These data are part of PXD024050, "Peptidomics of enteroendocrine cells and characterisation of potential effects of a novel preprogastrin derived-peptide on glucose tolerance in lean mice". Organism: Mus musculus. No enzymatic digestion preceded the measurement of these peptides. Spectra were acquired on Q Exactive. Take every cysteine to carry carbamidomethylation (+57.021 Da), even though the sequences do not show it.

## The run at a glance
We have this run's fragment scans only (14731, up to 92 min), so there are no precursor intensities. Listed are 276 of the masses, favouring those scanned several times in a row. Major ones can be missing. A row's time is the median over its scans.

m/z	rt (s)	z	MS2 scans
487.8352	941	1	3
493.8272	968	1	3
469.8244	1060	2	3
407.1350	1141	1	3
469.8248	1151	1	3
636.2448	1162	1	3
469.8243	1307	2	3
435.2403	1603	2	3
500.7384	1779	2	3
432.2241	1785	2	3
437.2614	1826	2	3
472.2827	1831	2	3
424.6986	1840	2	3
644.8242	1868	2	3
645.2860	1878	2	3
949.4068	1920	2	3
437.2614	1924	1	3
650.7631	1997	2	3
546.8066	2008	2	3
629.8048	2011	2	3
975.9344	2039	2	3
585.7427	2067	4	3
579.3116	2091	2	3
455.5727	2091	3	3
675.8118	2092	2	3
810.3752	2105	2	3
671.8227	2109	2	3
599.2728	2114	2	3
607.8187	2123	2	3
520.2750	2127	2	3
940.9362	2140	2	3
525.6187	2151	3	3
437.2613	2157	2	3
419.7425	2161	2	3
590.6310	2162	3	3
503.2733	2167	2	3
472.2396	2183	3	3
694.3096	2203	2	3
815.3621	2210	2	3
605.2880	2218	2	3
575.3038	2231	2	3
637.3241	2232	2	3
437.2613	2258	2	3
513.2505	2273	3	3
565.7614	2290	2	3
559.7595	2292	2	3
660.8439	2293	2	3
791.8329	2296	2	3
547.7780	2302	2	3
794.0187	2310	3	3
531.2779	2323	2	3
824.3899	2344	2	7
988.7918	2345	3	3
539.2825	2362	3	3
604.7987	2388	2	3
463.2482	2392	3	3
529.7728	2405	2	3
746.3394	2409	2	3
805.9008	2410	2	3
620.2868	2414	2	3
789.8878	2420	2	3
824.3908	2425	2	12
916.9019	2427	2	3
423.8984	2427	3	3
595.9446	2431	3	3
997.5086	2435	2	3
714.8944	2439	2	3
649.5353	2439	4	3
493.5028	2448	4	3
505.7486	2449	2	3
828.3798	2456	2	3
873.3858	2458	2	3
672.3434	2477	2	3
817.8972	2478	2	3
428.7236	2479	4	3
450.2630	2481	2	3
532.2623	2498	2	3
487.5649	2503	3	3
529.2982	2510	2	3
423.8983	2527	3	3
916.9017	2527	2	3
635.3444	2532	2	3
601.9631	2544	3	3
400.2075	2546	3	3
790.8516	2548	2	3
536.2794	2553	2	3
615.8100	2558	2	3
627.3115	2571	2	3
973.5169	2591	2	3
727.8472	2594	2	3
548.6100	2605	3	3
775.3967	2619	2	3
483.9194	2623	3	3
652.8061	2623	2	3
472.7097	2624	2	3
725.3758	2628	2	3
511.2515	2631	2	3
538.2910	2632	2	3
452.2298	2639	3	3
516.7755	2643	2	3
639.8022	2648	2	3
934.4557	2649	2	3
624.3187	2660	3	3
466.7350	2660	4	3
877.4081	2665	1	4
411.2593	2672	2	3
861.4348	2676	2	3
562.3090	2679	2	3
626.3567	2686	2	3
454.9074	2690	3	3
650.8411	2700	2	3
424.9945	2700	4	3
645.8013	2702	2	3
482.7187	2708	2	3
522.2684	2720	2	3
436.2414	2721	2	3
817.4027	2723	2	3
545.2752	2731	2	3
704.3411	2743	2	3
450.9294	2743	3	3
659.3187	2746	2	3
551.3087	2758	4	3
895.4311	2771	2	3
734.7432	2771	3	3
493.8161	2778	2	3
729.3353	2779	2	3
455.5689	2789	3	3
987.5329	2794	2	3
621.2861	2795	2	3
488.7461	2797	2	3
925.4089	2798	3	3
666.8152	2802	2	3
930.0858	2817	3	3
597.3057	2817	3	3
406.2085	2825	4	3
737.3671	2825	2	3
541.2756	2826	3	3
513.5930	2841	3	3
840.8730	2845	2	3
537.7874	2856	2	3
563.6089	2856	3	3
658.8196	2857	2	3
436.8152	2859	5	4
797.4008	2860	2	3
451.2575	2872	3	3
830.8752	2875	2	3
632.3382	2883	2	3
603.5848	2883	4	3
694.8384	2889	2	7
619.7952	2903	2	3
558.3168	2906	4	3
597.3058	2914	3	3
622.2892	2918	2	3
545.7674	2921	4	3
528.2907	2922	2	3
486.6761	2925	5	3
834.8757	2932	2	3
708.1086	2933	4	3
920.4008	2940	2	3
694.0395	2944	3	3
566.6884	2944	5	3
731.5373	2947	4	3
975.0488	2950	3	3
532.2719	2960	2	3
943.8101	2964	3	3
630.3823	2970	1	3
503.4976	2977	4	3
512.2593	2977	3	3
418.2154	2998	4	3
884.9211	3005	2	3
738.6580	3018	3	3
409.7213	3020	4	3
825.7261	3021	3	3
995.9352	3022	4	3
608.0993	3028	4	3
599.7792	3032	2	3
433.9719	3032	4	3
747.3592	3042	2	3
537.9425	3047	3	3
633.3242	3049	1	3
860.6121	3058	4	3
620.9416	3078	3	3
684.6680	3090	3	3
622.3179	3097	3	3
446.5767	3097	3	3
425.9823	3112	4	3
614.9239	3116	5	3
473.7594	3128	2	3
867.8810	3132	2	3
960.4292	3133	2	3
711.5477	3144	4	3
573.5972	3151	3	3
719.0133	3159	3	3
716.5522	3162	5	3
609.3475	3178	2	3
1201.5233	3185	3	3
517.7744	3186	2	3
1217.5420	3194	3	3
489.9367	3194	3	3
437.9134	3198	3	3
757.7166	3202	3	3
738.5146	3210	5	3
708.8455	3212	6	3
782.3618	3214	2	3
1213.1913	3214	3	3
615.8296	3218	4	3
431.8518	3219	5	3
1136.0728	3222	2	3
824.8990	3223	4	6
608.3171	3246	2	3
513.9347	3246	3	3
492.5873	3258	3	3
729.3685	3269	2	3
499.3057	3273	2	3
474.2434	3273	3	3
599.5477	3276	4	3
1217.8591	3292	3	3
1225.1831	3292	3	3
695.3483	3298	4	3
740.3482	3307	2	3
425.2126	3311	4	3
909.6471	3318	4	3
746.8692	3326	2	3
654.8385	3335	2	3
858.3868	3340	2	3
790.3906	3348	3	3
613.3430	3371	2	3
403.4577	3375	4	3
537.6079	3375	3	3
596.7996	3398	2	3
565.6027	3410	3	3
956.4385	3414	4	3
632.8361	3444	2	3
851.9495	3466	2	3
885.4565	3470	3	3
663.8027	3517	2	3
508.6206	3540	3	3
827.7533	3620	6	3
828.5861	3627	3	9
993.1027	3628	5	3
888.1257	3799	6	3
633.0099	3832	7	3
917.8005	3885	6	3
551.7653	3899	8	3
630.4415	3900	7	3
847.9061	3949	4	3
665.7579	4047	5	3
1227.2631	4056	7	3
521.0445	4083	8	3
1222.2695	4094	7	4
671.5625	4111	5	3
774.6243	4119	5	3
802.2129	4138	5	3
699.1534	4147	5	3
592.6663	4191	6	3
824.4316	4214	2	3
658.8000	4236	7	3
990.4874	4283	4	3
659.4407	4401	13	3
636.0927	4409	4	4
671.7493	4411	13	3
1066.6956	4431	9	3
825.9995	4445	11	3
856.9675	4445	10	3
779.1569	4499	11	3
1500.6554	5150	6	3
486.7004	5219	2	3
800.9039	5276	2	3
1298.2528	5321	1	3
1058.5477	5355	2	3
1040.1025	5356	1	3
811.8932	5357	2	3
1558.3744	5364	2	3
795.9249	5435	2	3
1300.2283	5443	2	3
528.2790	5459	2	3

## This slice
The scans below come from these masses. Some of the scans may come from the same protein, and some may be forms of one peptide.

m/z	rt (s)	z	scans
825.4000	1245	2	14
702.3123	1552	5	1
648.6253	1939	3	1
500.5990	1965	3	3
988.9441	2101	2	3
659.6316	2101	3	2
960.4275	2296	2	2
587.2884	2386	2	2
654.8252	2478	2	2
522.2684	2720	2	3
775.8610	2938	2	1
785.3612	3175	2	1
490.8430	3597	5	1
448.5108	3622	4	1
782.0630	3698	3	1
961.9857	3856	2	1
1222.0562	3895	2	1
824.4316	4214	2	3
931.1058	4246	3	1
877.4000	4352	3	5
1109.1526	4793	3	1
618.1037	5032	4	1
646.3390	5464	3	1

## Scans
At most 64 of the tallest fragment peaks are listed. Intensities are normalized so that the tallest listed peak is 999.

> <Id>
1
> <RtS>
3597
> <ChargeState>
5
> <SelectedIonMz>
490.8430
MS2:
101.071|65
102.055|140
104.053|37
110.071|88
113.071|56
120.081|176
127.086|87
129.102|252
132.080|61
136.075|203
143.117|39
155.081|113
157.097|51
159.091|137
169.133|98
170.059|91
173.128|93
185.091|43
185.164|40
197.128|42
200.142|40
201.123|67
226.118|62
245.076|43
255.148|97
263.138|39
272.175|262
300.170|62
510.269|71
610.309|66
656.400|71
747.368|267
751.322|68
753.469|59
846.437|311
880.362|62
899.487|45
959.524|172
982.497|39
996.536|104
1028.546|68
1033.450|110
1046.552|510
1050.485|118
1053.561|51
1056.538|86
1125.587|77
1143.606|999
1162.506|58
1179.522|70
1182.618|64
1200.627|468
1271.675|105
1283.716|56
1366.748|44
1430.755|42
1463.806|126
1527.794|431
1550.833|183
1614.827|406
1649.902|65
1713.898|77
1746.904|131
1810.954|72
Top candidate: WISKQEYDEAGPSIVHRKCF (0.99)
Protein: Actin, aortic smooth muscle (Acta2, P62737) (or a close relative)
Labelled peaks: 101.071 is imm. Q | 102.055 is imm. E | 110.071 is imm. H | 120.081 is imm. F | 127.086 is GP-CO internal | 136.075 is imm. Y | 155.081 is GP internal | 157.097 is PS-CO internal | 159.091 is imm. W | 173.128 is IS-CO internal | 185.091 is PS internal | 201.123 is IS internal | 226.118 is AGP internal | 245.076 is DE internal | 272.175 is a2 | 300.170 is b2 | 610.309 is y4 | 747.368 is y5 | 846.437 is y6 | 959.524 is y7 | 1028.546 is y8-H2O | 1033.450 is b8-NH3 | 1046.552 is y8 | 1050.485 is b8 | 1125.587 is y9-H2O | 1143.606 is y9 | 1162.506 is b9-NH3 | 1179.522 is b9 | 1182.618 is y10-H2O | 1200.627 is y10 | 1271.675 is y11

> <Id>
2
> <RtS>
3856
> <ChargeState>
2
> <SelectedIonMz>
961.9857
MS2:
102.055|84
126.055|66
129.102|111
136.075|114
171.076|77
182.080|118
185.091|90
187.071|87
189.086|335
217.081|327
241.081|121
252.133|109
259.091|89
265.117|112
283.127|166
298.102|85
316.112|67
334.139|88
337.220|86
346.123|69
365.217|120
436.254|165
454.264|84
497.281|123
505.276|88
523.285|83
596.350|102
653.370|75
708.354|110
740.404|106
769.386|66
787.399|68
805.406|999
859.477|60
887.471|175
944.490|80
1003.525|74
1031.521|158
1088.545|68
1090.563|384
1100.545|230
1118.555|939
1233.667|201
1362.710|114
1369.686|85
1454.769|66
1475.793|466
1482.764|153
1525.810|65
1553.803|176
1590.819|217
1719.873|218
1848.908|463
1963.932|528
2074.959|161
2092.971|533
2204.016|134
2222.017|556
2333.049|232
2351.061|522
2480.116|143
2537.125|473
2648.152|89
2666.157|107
Top candidate: [Acetyl]-AAVGRVGSFGSSPPGLASTY (0.99)
Protein: Cytoplasmic dynein 1 light intermediate chain 1 (Dync1li1, Q8R1Q8)
Labelled peaks: 136.075 is imm. Y | 182.080 is y1 | 185.091 is b2 | 252.133 is PPG internal | 265.117 is y2-H2O | 283.127 is y2 | 365.217 is PPGL internal | 436.254 is PPGLA internal | 497.281 is b5 | 523.285 is PPGLAS internal | 596.350 is b6 | 653.370 is b7 | 708.354 is y7 | 740.404 is b8 | 787.399 is y8-H2O | 805.406 is y8 | 859.477 is a9 | 887.471 is b9 | 944.490 is b10 | 1003.525 is a11 | 1031.521 is b11 | 1090.563 is a12 | 1100.545 is b12-H2O | 1118.555 is b12 | 1369.686 is b15 | 1454.769 is a16 | 1482.764 is b16 | 1525.810 is a17 | 1553.803 is b17

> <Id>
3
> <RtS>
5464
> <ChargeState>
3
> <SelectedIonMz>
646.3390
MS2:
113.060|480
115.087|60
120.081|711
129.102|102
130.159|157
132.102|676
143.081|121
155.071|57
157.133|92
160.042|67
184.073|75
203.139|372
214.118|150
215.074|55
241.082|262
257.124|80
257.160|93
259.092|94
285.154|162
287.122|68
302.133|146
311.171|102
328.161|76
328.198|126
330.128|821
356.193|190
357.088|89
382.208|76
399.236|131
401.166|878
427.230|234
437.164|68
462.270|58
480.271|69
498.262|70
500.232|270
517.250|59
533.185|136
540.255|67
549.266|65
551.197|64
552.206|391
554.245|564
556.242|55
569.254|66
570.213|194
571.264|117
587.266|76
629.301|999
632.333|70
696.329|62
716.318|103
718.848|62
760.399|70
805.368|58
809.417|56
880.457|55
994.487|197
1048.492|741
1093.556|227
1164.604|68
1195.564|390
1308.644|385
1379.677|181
Top candidate: [Acetyl]-TDAAVSFAKDFLAGGVAAAI (0.99)
Protein: ADP/ATP translocase 2 (Slc25a5, P51881)
Labelled peaks: 115.087 is AA-CO internal | 120.081 is imm. F | 132.102 is y1 | 143.081 is AA internal | 203.139 is y2 | 214.118 is GGV internal | 241.082 is b2-H2O | 259.092 is b2 | 285.154 is AGGV internal | 302.133 is a3 | 330.128 is b3 | 401.166 is b4 | 500.232 is b5 | 569.254 is b6-H2O | 587.266 is b6 | 716.318 is b7-H2O | 718.848 is b14++ | 805.368 is b8 | 1048.492 is b10 | 1195.564 is b11 | 1308.644 is b12 | 1379.677 is b13

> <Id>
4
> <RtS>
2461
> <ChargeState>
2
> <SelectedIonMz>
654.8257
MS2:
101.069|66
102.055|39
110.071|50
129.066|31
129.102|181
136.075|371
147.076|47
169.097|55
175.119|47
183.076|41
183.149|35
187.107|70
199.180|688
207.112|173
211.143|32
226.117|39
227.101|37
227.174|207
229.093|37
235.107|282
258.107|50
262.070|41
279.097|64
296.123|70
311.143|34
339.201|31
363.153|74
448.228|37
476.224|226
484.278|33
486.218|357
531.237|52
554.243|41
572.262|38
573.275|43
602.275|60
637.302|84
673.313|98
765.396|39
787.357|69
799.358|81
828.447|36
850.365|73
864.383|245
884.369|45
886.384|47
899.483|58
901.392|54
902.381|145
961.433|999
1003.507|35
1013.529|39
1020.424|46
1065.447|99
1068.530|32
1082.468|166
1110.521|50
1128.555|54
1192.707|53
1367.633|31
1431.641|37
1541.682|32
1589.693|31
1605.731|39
Top candidate: LITGKEDAANNY (0.90)
Protein: Tubulin alpha-1C chain (Tuba1c, P68373) (or a close relative)
Labelled peaks: 102.055 is imm. E | 136.075 is imm. Y | 199.180 is a2 | 227.174 is b2 | 258.107 is DAA internal | 279.097 is y2-NH3 | 296.123 is y2 | 828.447 is b8 | 899.483 is b9 | 1013.529 is b10 | 1065.447 is y10-NH3 | 1082.468 is y10 | 1110.521 is b11-NH3

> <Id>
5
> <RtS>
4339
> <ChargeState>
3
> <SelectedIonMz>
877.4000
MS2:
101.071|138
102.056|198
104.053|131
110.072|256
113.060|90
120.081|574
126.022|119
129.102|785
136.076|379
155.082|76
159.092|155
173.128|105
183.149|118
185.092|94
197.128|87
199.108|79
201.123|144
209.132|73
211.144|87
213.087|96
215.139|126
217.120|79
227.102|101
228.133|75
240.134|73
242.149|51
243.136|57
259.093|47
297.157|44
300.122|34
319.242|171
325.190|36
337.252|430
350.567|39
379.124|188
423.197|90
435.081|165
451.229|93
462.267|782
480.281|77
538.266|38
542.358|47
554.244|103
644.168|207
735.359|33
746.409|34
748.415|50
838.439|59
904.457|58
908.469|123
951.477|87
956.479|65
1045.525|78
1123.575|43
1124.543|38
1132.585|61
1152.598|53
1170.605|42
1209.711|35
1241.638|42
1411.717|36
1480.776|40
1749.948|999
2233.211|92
Top candidate: unknown

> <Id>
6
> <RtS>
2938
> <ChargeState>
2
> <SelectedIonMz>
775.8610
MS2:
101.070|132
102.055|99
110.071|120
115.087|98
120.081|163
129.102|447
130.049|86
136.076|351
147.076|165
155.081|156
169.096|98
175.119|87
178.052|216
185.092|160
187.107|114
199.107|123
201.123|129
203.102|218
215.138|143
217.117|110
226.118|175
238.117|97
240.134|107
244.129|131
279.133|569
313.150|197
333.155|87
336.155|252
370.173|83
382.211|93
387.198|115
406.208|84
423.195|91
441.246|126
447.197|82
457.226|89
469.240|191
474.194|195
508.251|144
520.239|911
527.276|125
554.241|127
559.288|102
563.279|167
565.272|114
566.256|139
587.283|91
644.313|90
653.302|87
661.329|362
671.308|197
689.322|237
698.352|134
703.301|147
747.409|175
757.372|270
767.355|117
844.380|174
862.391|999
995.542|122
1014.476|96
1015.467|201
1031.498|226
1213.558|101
Top candidate: GYPSAGGVPSGTPSGPY (0.90)
Protein: Peflin (Pef1, Q8BFY6)
Labelled peaks: 136.076 is imm. Y | 279.133 is y2 | 313.150 is PSAG internal | 336.155 is y3 | 370.173 is PSAGG internal | 469.240 is PSAGGV internal | 520.239 is y5 | 661.329 is a8 | 671.308 is b8-H2O | 689.322 is b8 | 767.355 is precursor-NH3++ | 844.380 is y9-H2O | 862.391 is y9

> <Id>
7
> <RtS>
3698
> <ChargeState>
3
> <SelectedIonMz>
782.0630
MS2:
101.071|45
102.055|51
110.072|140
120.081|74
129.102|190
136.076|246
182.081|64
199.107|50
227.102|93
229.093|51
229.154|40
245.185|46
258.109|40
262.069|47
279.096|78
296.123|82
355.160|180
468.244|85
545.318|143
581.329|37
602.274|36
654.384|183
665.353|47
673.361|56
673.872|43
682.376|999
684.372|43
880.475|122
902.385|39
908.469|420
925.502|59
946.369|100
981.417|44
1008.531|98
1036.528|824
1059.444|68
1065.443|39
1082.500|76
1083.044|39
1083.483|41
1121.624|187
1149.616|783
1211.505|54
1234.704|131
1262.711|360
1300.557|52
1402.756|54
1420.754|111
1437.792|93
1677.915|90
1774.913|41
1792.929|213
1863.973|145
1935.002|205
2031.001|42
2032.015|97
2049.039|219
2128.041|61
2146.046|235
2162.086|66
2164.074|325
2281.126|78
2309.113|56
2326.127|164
Against scan 4, the neutral mass is about 1035.53 Da heavier. Recurring here: scan 4's y2. Moved by the same mass: scan 4's b2 to 1262.711 (b10 here), b8 to 1863.973 (b16 here), b9 to 1935.002 (b17 here), b10 to 2049.039 (b18 here).
Top candidate: RQLFHPEQLITGKEDAANNY (0.99)
Protein: Tubulin alpha-1C chain (Tuba1c, P68373) (or a close relative)
Labelled peaks: 101.071 is imm. Q | 102.055 is imm. E | 110.072 is imm. H | 120.081 is imm. F | 136.076 is imm. Y | 182.081 is y1 | 199.107 is PE-CO internal | 227.102 is PE internal | 229.093 is NN internal | 258.109 is EQ internal | 279.096 is y2-NH3 | 296.123 is y2 | 355.160 is PEQ internal | 468.244 is PEQL internal | 545.318 is b4 | 581.329 is PEQLI internal | 654.384 is a5 | 665.353 is b5-NH3 | 673.872 is b11-NH3++ | 682.376 is b5 | 880.475 is a7 | 908.469 is b7 | 981.417 is y9 | 1008.531 is a8 | 1036.528 is b8 | 1065.443 is y10-NH3 | 1121.624 is a9 | 1149.616 is b9 | 1234.704 is a10 | 1262.711 is b10 | 1402.756 is b12-H2O | 1420.754 is b12 | 1677.915 is b14 | 1774.913 is b15-H2O | 1792.929 is b15 | 1863.973 is b16 | 1935.002 is b17 | 2032.015 is b18-NH3 | 2049.039 is b18 | 2146.046 is b19-NH3

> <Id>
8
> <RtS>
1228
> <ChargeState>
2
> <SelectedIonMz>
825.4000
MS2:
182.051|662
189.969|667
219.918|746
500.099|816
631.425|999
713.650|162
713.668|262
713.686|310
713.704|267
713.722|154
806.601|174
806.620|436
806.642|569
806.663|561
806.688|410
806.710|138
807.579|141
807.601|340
Top candidate: KYLLLGNAEDSPDQS (0.60) or none of these (0.40)
Protein: Netrin-1 (Ntn1, O09118), if the peptide is right
Labelled peaks: 631.425 is b5

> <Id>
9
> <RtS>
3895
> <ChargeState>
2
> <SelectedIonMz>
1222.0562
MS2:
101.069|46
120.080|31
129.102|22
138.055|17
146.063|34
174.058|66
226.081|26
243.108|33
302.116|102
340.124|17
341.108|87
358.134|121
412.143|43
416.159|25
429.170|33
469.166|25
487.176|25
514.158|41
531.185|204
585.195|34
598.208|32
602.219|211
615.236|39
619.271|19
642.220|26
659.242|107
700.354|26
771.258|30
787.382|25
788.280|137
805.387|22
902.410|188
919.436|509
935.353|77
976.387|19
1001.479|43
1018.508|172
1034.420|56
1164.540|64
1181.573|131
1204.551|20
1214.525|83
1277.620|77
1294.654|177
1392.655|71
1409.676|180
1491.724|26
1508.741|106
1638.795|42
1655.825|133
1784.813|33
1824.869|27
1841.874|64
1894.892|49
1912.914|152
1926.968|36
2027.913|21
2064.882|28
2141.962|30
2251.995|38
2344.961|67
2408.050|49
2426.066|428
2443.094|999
Top candidate: [Acetyl]-MQNDAGEFVDLYVPRKCSASN (0.99)
Protein: Small ribosomal subunit protein eS21 (Rps21, Q9CQR2)
Labelled peaks: 120.080 is imm. F | 146.063 is a1 | 174.058 is b1 | 243.108 is QN internal | 302.116 is b2 | 358.134 is QND internal | 416.159 is b3 | 429.170 is QNDA internal | 514.158 is b4-NH3 | 531.185 is b4 | 585.195 is b5-NH3 | 602.219 is b5 | 642.220 is b6-NH3 | 659.242 is b6 | 700.354 is PRKCSA internal | 771.258 is b7-NH3 | 788.280 is b7 | 902.410 is y8-NH3 | 919.436 is y8 | 935.353 is b8 | 1001.479 is y9-NH3 | 1018.508 is y9 | 1034.420 is b9 | 1164.540 is y10-NH3 | 1181.573 is y10 | 1277.620 is y11-NH3 | 1294.654 is y11 | 1392.655 is y12-NH3 | 1409.676 is y12 | 1491.724 is y13-NH3 | 1508.741 is y13 | 1638.795 is y14-NH3 | 1655.825 is y14 | 1824.869 is y16-NH3 | 1841.874 is y16 | 1894.892 is y17-H2O | 1912.914 is y17 | 2141.962 is y19 | 2443.094 is precursor

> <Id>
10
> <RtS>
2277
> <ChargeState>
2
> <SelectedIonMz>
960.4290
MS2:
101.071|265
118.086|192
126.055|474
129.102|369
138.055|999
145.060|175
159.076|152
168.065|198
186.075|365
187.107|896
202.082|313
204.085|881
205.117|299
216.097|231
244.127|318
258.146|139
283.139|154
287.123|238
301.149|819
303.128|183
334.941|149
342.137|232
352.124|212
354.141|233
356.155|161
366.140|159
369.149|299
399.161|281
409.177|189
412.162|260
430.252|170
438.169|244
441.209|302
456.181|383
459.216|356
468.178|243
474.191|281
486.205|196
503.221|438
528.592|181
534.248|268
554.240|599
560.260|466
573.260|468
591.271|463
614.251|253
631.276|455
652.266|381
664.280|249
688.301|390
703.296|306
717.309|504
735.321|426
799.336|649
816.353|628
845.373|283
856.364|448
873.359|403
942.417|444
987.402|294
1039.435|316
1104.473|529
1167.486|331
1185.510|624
Top candidate: FPSGNQGGAGPSQGSGGGTGGSV (0.90)
Protein: Transitional endoplasmic reticulum ATPase (Vcp, Q01853)
Labelled peaks: 101.071 is imm. Q | 118.086 is y1 | 145.060 is SG internal | 159.076 is GT internal | 187.107 is y2-H2O | 202.082 is GSG internal | 205.117 is y2 | 216.097 is SQ internal | 244.127 is y3-H2O | 283.139 is GAGP internal | 301.149 is y4-H2O | 303.128 is TGGS internal | 356.155 is PSGN internal | 459.216 is y6-H2O | 503.221 is b5 | 534.248 is y7 | 573.260 is y8-H2O | 591.271 is y8 | 614.251 is b6-NH3 | 631.276 is b6 | 688.301 is b7 | 717.309 is y10-H2O | 735.321 is y10 | 799.336 is b9-NH3 | 816.353 is b9 | 845.373 is y11-H2O | 856.364 is b10-NH3 | 1104.473 is y14 | 1185.510 is b13

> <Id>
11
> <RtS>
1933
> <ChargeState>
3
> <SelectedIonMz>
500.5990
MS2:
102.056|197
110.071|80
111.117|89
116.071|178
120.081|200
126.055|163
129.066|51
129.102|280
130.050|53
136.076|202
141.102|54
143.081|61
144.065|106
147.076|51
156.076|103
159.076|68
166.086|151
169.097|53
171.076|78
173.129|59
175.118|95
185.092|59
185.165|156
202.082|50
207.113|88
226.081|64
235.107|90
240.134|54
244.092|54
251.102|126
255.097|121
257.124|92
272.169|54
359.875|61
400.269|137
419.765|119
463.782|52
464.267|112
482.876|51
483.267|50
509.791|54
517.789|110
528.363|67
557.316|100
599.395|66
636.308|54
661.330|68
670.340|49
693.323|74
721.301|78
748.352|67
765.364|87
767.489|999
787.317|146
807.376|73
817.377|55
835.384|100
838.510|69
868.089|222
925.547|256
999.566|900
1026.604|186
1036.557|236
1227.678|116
Top candidate: [Acetyl]-TENSTSAPAAKPKR (0.99)
Protein: Histone H1.0 (H1-0, P10922)
Labelled peaks: 102.056 is imm. E | 116.071 is a1 | 144.065 is b1 | 175.118 is y1 | 240.134 is APA internal | 255.097 is b2-H2O | 400.269 is y3 | 419.765 is y8++ | 528.363 is y4 | 557.316 is y11++ | 599.395 is y5 | 670.340 is y13-NH3++ | 767.489 is y7 | 838.510 is y8 | 925.547 is y9 | 1026.604 is y10 | 1227.678 is y12

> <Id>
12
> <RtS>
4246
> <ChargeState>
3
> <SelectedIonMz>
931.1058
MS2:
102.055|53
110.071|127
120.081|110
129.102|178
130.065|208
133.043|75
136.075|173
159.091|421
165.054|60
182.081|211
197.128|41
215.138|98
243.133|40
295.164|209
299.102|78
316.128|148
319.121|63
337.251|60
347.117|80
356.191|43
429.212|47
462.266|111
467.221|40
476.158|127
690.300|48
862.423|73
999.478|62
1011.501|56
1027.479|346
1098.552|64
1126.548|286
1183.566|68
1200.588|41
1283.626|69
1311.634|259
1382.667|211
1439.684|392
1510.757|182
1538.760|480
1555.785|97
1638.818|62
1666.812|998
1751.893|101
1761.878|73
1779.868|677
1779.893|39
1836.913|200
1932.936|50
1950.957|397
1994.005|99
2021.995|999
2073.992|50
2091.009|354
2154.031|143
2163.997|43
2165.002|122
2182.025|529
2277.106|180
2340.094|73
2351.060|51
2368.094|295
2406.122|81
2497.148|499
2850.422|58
Top candidate: MRECISIHVGQAGVQIGNACWELY (0.99)
Protein: Tubulin alpha-1C chain (Tuba1c, P68373) (or a close relative)
Labelled peaks: 102.055 is imm. E | 110.071 is imm. H | 133.043 is imm. C(cam) | 136.075 is imm. Y | 159.091 is imm. W | 182.081 is y1 | 215.138 is EL-CO internal | 243.133 is EL internal | 295.164 is y2 | 316.128 is WE internal | 319.121 is CW-CO internal | 347.117 is CW internal | 356.191 is VGQA internal | 429.212 is WEL internal | 476.158 is CWE internal | 690.300 is b5 | 999.478 is y18-NH3++ | 1011.501 is b19++ | 1027.479 is b8 | 1098.552 is a9 | 1126.548 is b9 | 1183.566 is b10 | 1283.626 is a11 | 1311.634 is b11 | 1382.667 is b12 | 1439.684 is b13 | 1510.757 is a14 | 1538.760 is b14 | 1638.818 is a15 | 1666.812 is b15 | 1751.893 is a16 | 1761.878 is b16-H2O | 1779.893 is b16 | 1836.913 is b17 | 1932.936 is b18-H2O | 1950.957 is b18 | 1994.005 is a19 | 2021.995 is b19 | 2154.031 is a20 | 2163.997 is b20-H2O | 2165.002 is b20-NH3 | 2182.025 is b20 | 2351.060 is b21-NH3 | 2368.094 is b21 | 2497.148 is b22

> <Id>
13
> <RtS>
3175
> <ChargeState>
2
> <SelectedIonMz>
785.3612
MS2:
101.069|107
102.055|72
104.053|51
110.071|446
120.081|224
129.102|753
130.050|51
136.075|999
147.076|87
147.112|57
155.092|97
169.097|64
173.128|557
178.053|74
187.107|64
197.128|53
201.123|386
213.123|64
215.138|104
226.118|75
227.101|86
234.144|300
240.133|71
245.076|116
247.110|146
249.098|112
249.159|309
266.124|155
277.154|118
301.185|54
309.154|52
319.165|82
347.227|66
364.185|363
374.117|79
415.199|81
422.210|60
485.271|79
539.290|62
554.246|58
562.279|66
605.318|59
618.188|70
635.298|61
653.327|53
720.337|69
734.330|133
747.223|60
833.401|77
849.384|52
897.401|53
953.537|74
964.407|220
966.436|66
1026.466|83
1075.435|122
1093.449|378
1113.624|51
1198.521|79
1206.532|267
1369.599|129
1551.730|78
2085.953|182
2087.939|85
Top candidate: SLYLEDEDEEIKS (0.99)
Protein: Mitotic interactor and substrate of PLK1 (Misp, Q9D279)
Labelled peaks: 102.055 is imm. E | 136.075 is imm. Y | 173.128 is a2 | 201.123 is b2 | 234.144 is y2 | 245.076 is ED internal | 249.159 is LY-CO internal | 277.154 is LY internal | 347.227 is y3 | 364.185 is b3 | 374.117 is EDE internal | 605.318 is y5 | 720.337 is y6 | 849.384 is y7 | 964.407 is y8 | 1075.435 is y9-H2O | 1093.449 is y9 | 1206.532 is y10 | 1369.599 is y11

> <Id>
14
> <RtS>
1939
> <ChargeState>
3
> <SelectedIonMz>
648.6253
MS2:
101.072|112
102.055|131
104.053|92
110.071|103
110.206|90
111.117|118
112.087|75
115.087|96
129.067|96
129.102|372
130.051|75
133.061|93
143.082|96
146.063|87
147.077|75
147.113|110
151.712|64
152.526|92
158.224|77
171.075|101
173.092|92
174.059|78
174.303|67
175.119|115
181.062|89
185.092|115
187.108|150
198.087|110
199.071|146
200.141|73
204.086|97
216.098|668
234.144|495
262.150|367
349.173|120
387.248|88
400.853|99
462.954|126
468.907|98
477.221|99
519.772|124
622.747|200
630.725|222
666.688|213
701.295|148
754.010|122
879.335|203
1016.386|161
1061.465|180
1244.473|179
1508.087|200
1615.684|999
Top candidate: TNLSQGVVEHEEDEDSR (0.90)
Protein: Solute carrier family 12 member 7 (Slc12a7, Q9WVL3)
Labelled peaks: 101.072 is imm. Q | 102.055 is imm. E | 110.071 is imm. H | 112.087 is imm. R-NH3 | 175.119 is y1 | 198.087 is b2-H2O | 199.071 is b2-NH3 | 216.098 is b2 | 262.150 is y2 | 622.747 is y10++ | 879.335 is y7 | 1016.386 is y8 | 1615.684 is y14

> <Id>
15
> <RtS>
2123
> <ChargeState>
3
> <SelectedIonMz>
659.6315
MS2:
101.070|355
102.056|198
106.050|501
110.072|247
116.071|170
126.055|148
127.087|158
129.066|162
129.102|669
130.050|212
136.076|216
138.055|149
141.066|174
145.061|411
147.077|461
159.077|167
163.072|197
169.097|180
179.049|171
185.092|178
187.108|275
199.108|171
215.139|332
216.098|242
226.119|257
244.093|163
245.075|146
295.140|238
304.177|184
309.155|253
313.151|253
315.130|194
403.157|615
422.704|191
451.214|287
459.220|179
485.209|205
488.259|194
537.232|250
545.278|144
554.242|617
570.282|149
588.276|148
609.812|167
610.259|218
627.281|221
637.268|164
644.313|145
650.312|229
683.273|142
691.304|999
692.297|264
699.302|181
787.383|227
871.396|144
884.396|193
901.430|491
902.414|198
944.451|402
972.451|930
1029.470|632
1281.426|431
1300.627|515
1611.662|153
Top candidate: RFPSGNQGGAGPSQGSGGGTGGS (0.90)
Protein: Transitional endoplasmic reticulum ATPase (Vcp, Q01853)
Labelled peaks: 101.070 is imm. Q | 106.050 is y1 | 145.061 is y2-H2O | 163.072 is y2 | 216.098 is GGT internal | 226.119 is AGP internal | 295.140 is PSQ-H2O internal | 304.177 is b2 | 313.151 is PSQ internal | 422.704 is b8++ | 451.214 is b9++ | 488.259 is b4 | 545.278 is b5 | 691.304 is b15-NH3++ | 787.383 is b7 | 884.396 is b9-NH3 | 901.430 is b9 | 972.451 is b10 | 1029.470 is b11

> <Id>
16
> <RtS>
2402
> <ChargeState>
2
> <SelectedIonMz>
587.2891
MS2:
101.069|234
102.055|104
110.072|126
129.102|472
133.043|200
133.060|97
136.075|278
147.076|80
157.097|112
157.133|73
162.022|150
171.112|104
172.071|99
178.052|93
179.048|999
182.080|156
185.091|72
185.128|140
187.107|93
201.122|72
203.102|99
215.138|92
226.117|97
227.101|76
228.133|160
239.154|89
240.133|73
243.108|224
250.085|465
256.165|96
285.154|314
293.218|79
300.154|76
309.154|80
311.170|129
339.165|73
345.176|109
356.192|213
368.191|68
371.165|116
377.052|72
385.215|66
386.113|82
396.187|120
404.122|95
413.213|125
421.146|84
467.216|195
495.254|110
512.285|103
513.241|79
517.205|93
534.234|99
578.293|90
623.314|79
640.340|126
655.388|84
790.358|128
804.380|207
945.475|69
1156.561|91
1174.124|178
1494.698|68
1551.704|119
Top candidate: VGQAGVQIGNAC (0.99)
Protein: Tubulin alpha-1C chain (Tuba1c, P68373) (or a close relative)
Labelled peaks: 101.069 is imm. Q | 129.102 is a2 | 133.043 is imm. C(cam) | 157.097 is b2 | 171.112 is IG internal | 172.071 is GN internal | 179.048 is y1 | 228.133 is VQ internal | 243.108 is GNA internal | 250.085 is y2 | 285.154 is b3 | 339.165 is b4-NH3 | 356.192 is b4 | 385.215 is a5 | 396.187 is b5-NH3 | 404.122 is y4-NH3 | 413.213 is b5 | 421.146 is y4 | 495.254 is b6-NH3 | 512.285 is b6 | 517.205 is y5-NH3 | 534.234 is y5 | 623.314 is b7-NH3 | 640.340 is b7

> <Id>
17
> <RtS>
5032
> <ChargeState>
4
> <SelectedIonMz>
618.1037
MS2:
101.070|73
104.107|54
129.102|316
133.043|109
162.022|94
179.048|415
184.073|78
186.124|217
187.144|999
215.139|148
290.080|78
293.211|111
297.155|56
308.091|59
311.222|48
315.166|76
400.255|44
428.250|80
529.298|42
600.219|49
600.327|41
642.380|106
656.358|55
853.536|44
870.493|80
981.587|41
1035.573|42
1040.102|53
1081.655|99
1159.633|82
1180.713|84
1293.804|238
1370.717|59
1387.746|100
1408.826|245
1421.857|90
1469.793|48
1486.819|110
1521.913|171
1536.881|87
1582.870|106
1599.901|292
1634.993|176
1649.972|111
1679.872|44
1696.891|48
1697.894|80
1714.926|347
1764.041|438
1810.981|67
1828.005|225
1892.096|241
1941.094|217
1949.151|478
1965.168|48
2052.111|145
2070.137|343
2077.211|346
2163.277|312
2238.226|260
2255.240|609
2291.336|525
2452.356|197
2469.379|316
Top candidate: TIGKEIIDLVLDRIRKLADQC (0.99)
Protein: Tubulin alpha-1C chain (Tuba1c, P68373) (or a close relative)
Labelled peaks: 101.070 is imm. Q | 133.043 is imm. C(cam) | 179.048 is y1 | 186.124 is GK internal | 187.144 is a2 | 215.139 is b2 | 290.080 is y2-NH3 | 297.155 is GKE-H2O internal | 315.166 is GKE internal | 400.255 is b4 | 428.250 is IGKE internal | 529.298 is b5 | 642.380 is b6 | 870.493 is b8 | 1035.573 is y17++ | 1159.633 is y9 | 1370.717 is y11-NH3 | 1387.746 is y11 | 1469.793 is y12-NH3 | 1486.819 is y12 | 1582.870 is y13-NH3 | 1599.901 is y13 | 1697.894 is y14-NH3 | 1714.926 is y14 | 1810.981 is y15-NH3 | 1828.005 is y15 | 1941.094 is y16 | 2052.111 is y17-H2O | 2070.137 is y17 | 2163.277 is b19 | 2238.226 is y19-NH3 | 2255.240 is y19 | 2291.336 is b20 | 2469.379 is precursor

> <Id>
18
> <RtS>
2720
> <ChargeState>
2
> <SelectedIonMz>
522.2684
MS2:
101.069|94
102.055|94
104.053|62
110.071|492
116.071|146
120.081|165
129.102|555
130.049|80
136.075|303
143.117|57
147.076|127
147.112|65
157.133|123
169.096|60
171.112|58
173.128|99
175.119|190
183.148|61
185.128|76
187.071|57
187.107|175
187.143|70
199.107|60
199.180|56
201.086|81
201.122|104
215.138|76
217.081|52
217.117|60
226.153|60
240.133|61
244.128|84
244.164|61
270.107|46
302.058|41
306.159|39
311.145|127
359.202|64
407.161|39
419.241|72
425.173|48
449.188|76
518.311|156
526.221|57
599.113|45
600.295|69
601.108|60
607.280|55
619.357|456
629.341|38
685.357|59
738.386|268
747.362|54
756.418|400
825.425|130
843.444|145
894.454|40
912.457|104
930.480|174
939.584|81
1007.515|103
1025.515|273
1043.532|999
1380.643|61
Top candidate: [Acetyl]-ASSHTVLMR (0.99)
Protein: 3'(2'),5'-bisphosphate nucleotidase 1 (Bpnt1, Q9Z0S1)
Labelled peaks: 104.053 is imm. M | 110.071 is imm. H | 175.119 is y1 | 201.086 is b2 | 270.107 is b3-H2O | 306.159 is y2 | 407.161 is b4-H2O | 419.241 is y3 | 425.173 is b4 | 518.311 is y4 | 526.221 is b5 | 607.280 is b6-H2O | 619.357 is y5 | 738.386 is b7 | 756.418 is y6 | 825.425 is y7-H2O | 843.444 is y7 | 912.457 is y8-H2O | 930.480 is y8 | 1043.532 is precursor

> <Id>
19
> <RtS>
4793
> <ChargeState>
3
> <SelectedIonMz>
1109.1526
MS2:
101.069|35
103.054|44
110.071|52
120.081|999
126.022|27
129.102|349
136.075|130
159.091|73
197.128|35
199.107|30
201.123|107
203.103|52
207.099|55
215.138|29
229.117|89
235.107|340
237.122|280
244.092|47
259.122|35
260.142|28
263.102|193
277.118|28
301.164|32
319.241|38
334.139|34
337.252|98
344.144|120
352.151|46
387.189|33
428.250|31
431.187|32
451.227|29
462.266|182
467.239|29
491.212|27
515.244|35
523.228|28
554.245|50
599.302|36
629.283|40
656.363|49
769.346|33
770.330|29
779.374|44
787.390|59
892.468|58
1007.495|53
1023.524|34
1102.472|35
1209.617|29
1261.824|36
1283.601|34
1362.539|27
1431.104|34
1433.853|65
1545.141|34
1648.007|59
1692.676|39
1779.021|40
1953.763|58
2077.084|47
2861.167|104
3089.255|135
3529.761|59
Top candidate: unidentified

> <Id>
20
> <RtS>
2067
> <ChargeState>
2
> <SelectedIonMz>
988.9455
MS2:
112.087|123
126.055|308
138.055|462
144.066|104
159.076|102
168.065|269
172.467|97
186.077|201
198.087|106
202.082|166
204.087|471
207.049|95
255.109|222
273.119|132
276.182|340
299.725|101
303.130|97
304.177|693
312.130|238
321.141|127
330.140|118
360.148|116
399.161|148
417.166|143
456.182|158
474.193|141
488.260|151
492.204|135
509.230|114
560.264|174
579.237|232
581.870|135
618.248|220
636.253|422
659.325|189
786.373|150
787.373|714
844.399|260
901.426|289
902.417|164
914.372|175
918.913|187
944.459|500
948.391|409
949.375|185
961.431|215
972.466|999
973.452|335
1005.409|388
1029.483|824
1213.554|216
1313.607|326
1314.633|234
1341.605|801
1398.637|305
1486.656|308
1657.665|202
Same neutral mass as scan 15, in a different charge state. Recurring here: scan 15's b2, b4, b7, b9, b10 and b11.
Top candidate: RFPSGNQGGAGPSQGSGGGTGGS (0.99)
Protein: Transitional endoplasmic reticulum ATPase (Vcp, Q01853)
Labelled peaks: 112.087 is imm. R-NH3 | 159.076 is GT internal | 202.082 is y3-H2O | 255.109 is SQG-H2O internal | 273.119 is SQG internal | 276.182 is a2 | 303.130 is y4-H2O | 304.177 is b2 | 321.141 is y4 | 330.140 is QGSG internal | 360.148 is y5-H2O | 417.166 is y6-H2O | 474.193 is y7-H2O | 488.260 is b4 | 492.204 is y7 | 579.237 is y8 | 618.248 is y9-H2O | 636.253 is y9 | 659.325 is b6 | 787.373 is b7 | 844.399 is b8 | 901.426 is b9 | 948.391 is y12 | 972.466 is b10 | 1005.409 is y13 | 1029.483 is b11 | 1213.554 is b13 | 1341.605 is b14 | 1398.637 is b15

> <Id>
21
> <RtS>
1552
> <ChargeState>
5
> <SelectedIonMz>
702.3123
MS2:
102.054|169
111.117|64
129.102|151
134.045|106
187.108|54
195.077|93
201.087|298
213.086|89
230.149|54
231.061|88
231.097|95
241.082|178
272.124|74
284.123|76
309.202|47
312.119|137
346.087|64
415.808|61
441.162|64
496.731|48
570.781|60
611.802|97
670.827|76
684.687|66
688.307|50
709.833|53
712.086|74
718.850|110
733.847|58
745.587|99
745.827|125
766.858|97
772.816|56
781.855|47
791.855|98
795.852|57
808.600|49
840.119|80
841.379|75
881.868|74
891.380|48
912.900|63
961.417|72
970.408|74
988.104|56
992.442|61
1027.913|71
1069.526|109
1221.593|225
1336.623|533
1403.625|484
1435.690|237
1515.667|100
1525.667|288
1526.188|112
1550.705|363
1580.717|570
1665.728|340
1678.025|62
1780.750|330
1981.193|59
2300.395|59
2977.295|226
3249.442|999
Top candidate: unidentified

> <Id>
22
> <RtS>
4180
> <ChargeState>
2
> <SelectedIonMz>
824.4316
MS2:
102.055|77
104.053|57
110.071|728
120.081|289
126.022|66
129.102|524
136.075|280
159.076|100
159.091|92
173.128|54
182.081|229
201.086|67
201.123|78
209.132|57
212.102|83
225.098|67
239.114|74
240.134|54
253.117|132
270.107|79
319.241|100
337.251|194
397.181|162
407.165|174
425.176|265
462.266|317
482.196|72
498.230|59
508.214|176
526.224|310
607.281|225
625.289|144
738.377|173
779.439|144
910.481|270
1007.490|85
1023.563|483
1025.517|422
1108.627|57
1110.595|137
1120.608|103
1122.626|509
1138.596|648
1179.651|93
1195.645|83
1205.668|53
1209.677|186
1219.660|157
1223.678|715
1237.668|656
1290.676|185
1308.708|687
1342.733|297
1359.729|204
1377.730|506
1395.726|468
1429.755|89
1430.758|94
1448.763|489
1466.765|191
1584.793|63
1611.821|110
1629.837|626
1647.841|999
Against scan 18, this peptide measures about 604.33 Da heavier. Shared peaks include that scan's b2, b4, b5 and b7. Moved by the same mass: that scan's y1 to 779.439 (y7 here), y2 to 910.481 (y8 here), y3 to 1023.563 (y9 here), y4 to 1122.626 (y10 here), y5 to 1223.678 (y11 here).
Top candidate: [Acetyl]-ASSHTVLMRLVASAY (0.99)
Protein: 3'(2'),5'-bisphosphate nucleotidase 1 (Bpnt1, Q9Z0S1)
Labelled peaks: 104.053 is imm. M | 110.071 is imm. H | 136.075 is imm. Y | 159.076 is AS internal | 173.128 is TV-CO internal | 182.081 is y1 | 201.086 is b2 | 201.123 is TV internal | 225.098 is SH internal | 239.114 is HT internal | 253.117 is y2 | 270.107 is b3-H2O | 397.181 is a4 | 407.165 is b4-H2O | 425.176 is b4 | 498.230 is a5 | 508.214 is b5-H2O | 526.224 is b5 | 607.281 is b6-H2O | 625.289 is b6 | 738.377 is b7 | 779.439 is y7 | 910.481 is y8 | 1023.563 is y9 | 1025.517 is b9 | 1122.626 is y10 | 1138.596 is b10 | 1205.668 is y11-H2O | 1209.677 is a11 | 1219.660 is b11-H2O | 1223.678 is y11 | 1237.668 is b11 | 1308.708 is b12 | 1342.733 is y12-H2O | 1377.730 is b13-H2O | 1395.726 is b13 | 1429.755 is y13-H2O | 1430.758 is y13-H2O 13C | 1448.763 is b14-H2O | 1466.765 is b14 | 1647.841 is precursor

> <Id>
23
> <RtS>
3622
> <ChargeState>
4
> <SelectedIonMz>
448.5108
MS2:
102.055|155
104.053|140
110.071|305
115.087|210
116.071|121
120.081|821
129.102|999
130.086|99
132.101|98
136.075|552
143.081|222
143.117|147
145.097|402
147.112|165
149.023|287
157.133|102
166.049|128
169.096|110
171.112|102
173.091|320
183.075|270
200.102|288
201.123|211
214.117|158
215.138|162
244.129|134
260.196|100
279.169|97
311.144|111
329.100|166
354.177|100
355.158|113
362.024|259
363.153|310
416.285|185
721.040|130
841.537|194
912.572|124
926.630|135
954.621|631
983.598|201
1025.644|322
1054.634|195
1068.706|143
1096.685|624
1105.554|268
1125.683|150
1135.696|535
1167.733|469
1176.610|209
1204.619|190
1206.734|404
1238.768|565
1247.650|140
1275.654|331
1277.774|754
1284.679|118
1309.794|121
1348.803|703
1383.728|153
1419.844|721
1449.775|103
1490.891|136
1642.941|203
Top candidate: AQTAAAAAPRIKKFAIY (0.90)
Protein: Succinate dehydrogenase [ubiquinone] iron-sulfur subunit, mitochondrial (Sdhb, Q9CQA3)
Labelled peaks: 120.081 is imm. F | 136.075 is imm. Y | 183.075 is b2-NH3 | 200.102 is b2 | 214.117 is AAA internal | 244.129 is TAA internal | 354.177 is b4-H2O | 355.158 is b4-NH3 | 1135.696 is y9 | 1206.734 is y10 | 1277.774 is y11 | 1348.803 is y12 | 1419.844 is y13 | 1490.891 is y14

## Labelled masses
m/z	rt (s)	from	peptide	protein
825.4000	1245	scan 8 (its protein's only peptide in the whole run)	KYLLLGNAEDSPDQS (uncertain)	Ntn1, if the peptide is right (rests on one peptide)
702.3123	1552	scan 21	unassigned	-
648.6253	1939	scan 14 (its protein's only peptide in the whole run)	TNLSQGVVEHEEDEDSR	Slc12a7 (rests on one peptide)
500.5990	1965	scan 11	[Acetyl]-TENSTSAPAAKPKR	H1-0
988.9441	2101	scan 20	RFPSGNQGGAGPSQGSGGGTGGS	Vcp
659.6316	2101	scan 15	RFPSGNQGGAGPSQGSGGGTGGS	Vcp
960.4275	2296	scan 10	FPSGNQGGAGPSQGSGGGTGGSV	Vcp
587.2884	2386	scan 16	VGQAGVQIGNAC	Tuba1c (or a close relative)
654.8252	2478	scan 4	LITGKEDAANNY	Tuba1c (or a close relative)
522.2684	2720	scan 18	[Acetyl]-ASSHTVLMR	Bpnt1
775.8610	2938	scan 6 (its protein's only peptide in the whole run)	GYPSAGGVPSGTPSGPY	Pef1 (rests on one peptide)
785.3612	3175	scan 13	SLYLEDEDEEIKS	Misp
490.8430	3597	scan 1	WISKQEYDEAGPSIVHRKCF	Acta2 (or a close relative)
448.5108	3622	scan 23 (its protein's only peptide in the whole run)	AQTAAAAAPRIKKFAIY	Sdhb (rests on one peptide)
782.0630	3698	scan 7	RQLFHPEQLITGKEDAANNY	Tuba1c (or a close relative)
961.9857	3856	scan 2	[Acetyl]-AAVGRVGSFGSSPPGLASTY	Dync1li1
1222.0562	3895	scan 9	[Acetyl]-MQNDAGEFVDLYVPRKCSASN	Rps21
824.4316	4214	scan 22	[Acetyl]-ASSHTVLMRLVASAY	Bpnt1
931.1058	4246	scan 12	MRECISIHVGQAGVQIGNACWELY	Tuba1c (or a close relative)
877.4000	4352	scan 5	unassigned	-
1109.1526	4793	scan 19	unassigned	-
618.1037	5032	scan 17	TIGKEIIDLVLDRIRKLADQC	Tuba1c (or a close relative)
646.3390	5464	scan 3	[Acetyl]-TDAAVSFAKDFLAGGVAAAI	Slc25a5

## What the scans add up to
- Scans 4, 7, 12, 16 and 17: 5 peptides of Tubulin alpha-1C chain (Tuba1c, P68373). These scans cover residues 1-24, 84-103 and 109-129 of its 449 residues. Each could also come from a close relative.
- Scans 10, 15 and 20: 2 peptides of Transitional endoplasmic reticulum ATPase (Vcp, Q01853). These scans cover residues 772-795 of its 806 residues.
- Scans 18 and 22: 2 peptides of 3'(2'),5'-bisphosphate nucleotidase 1 (Bpnt1, Q9Z0S1). These scans cover residues 2-16 of its 308 residues.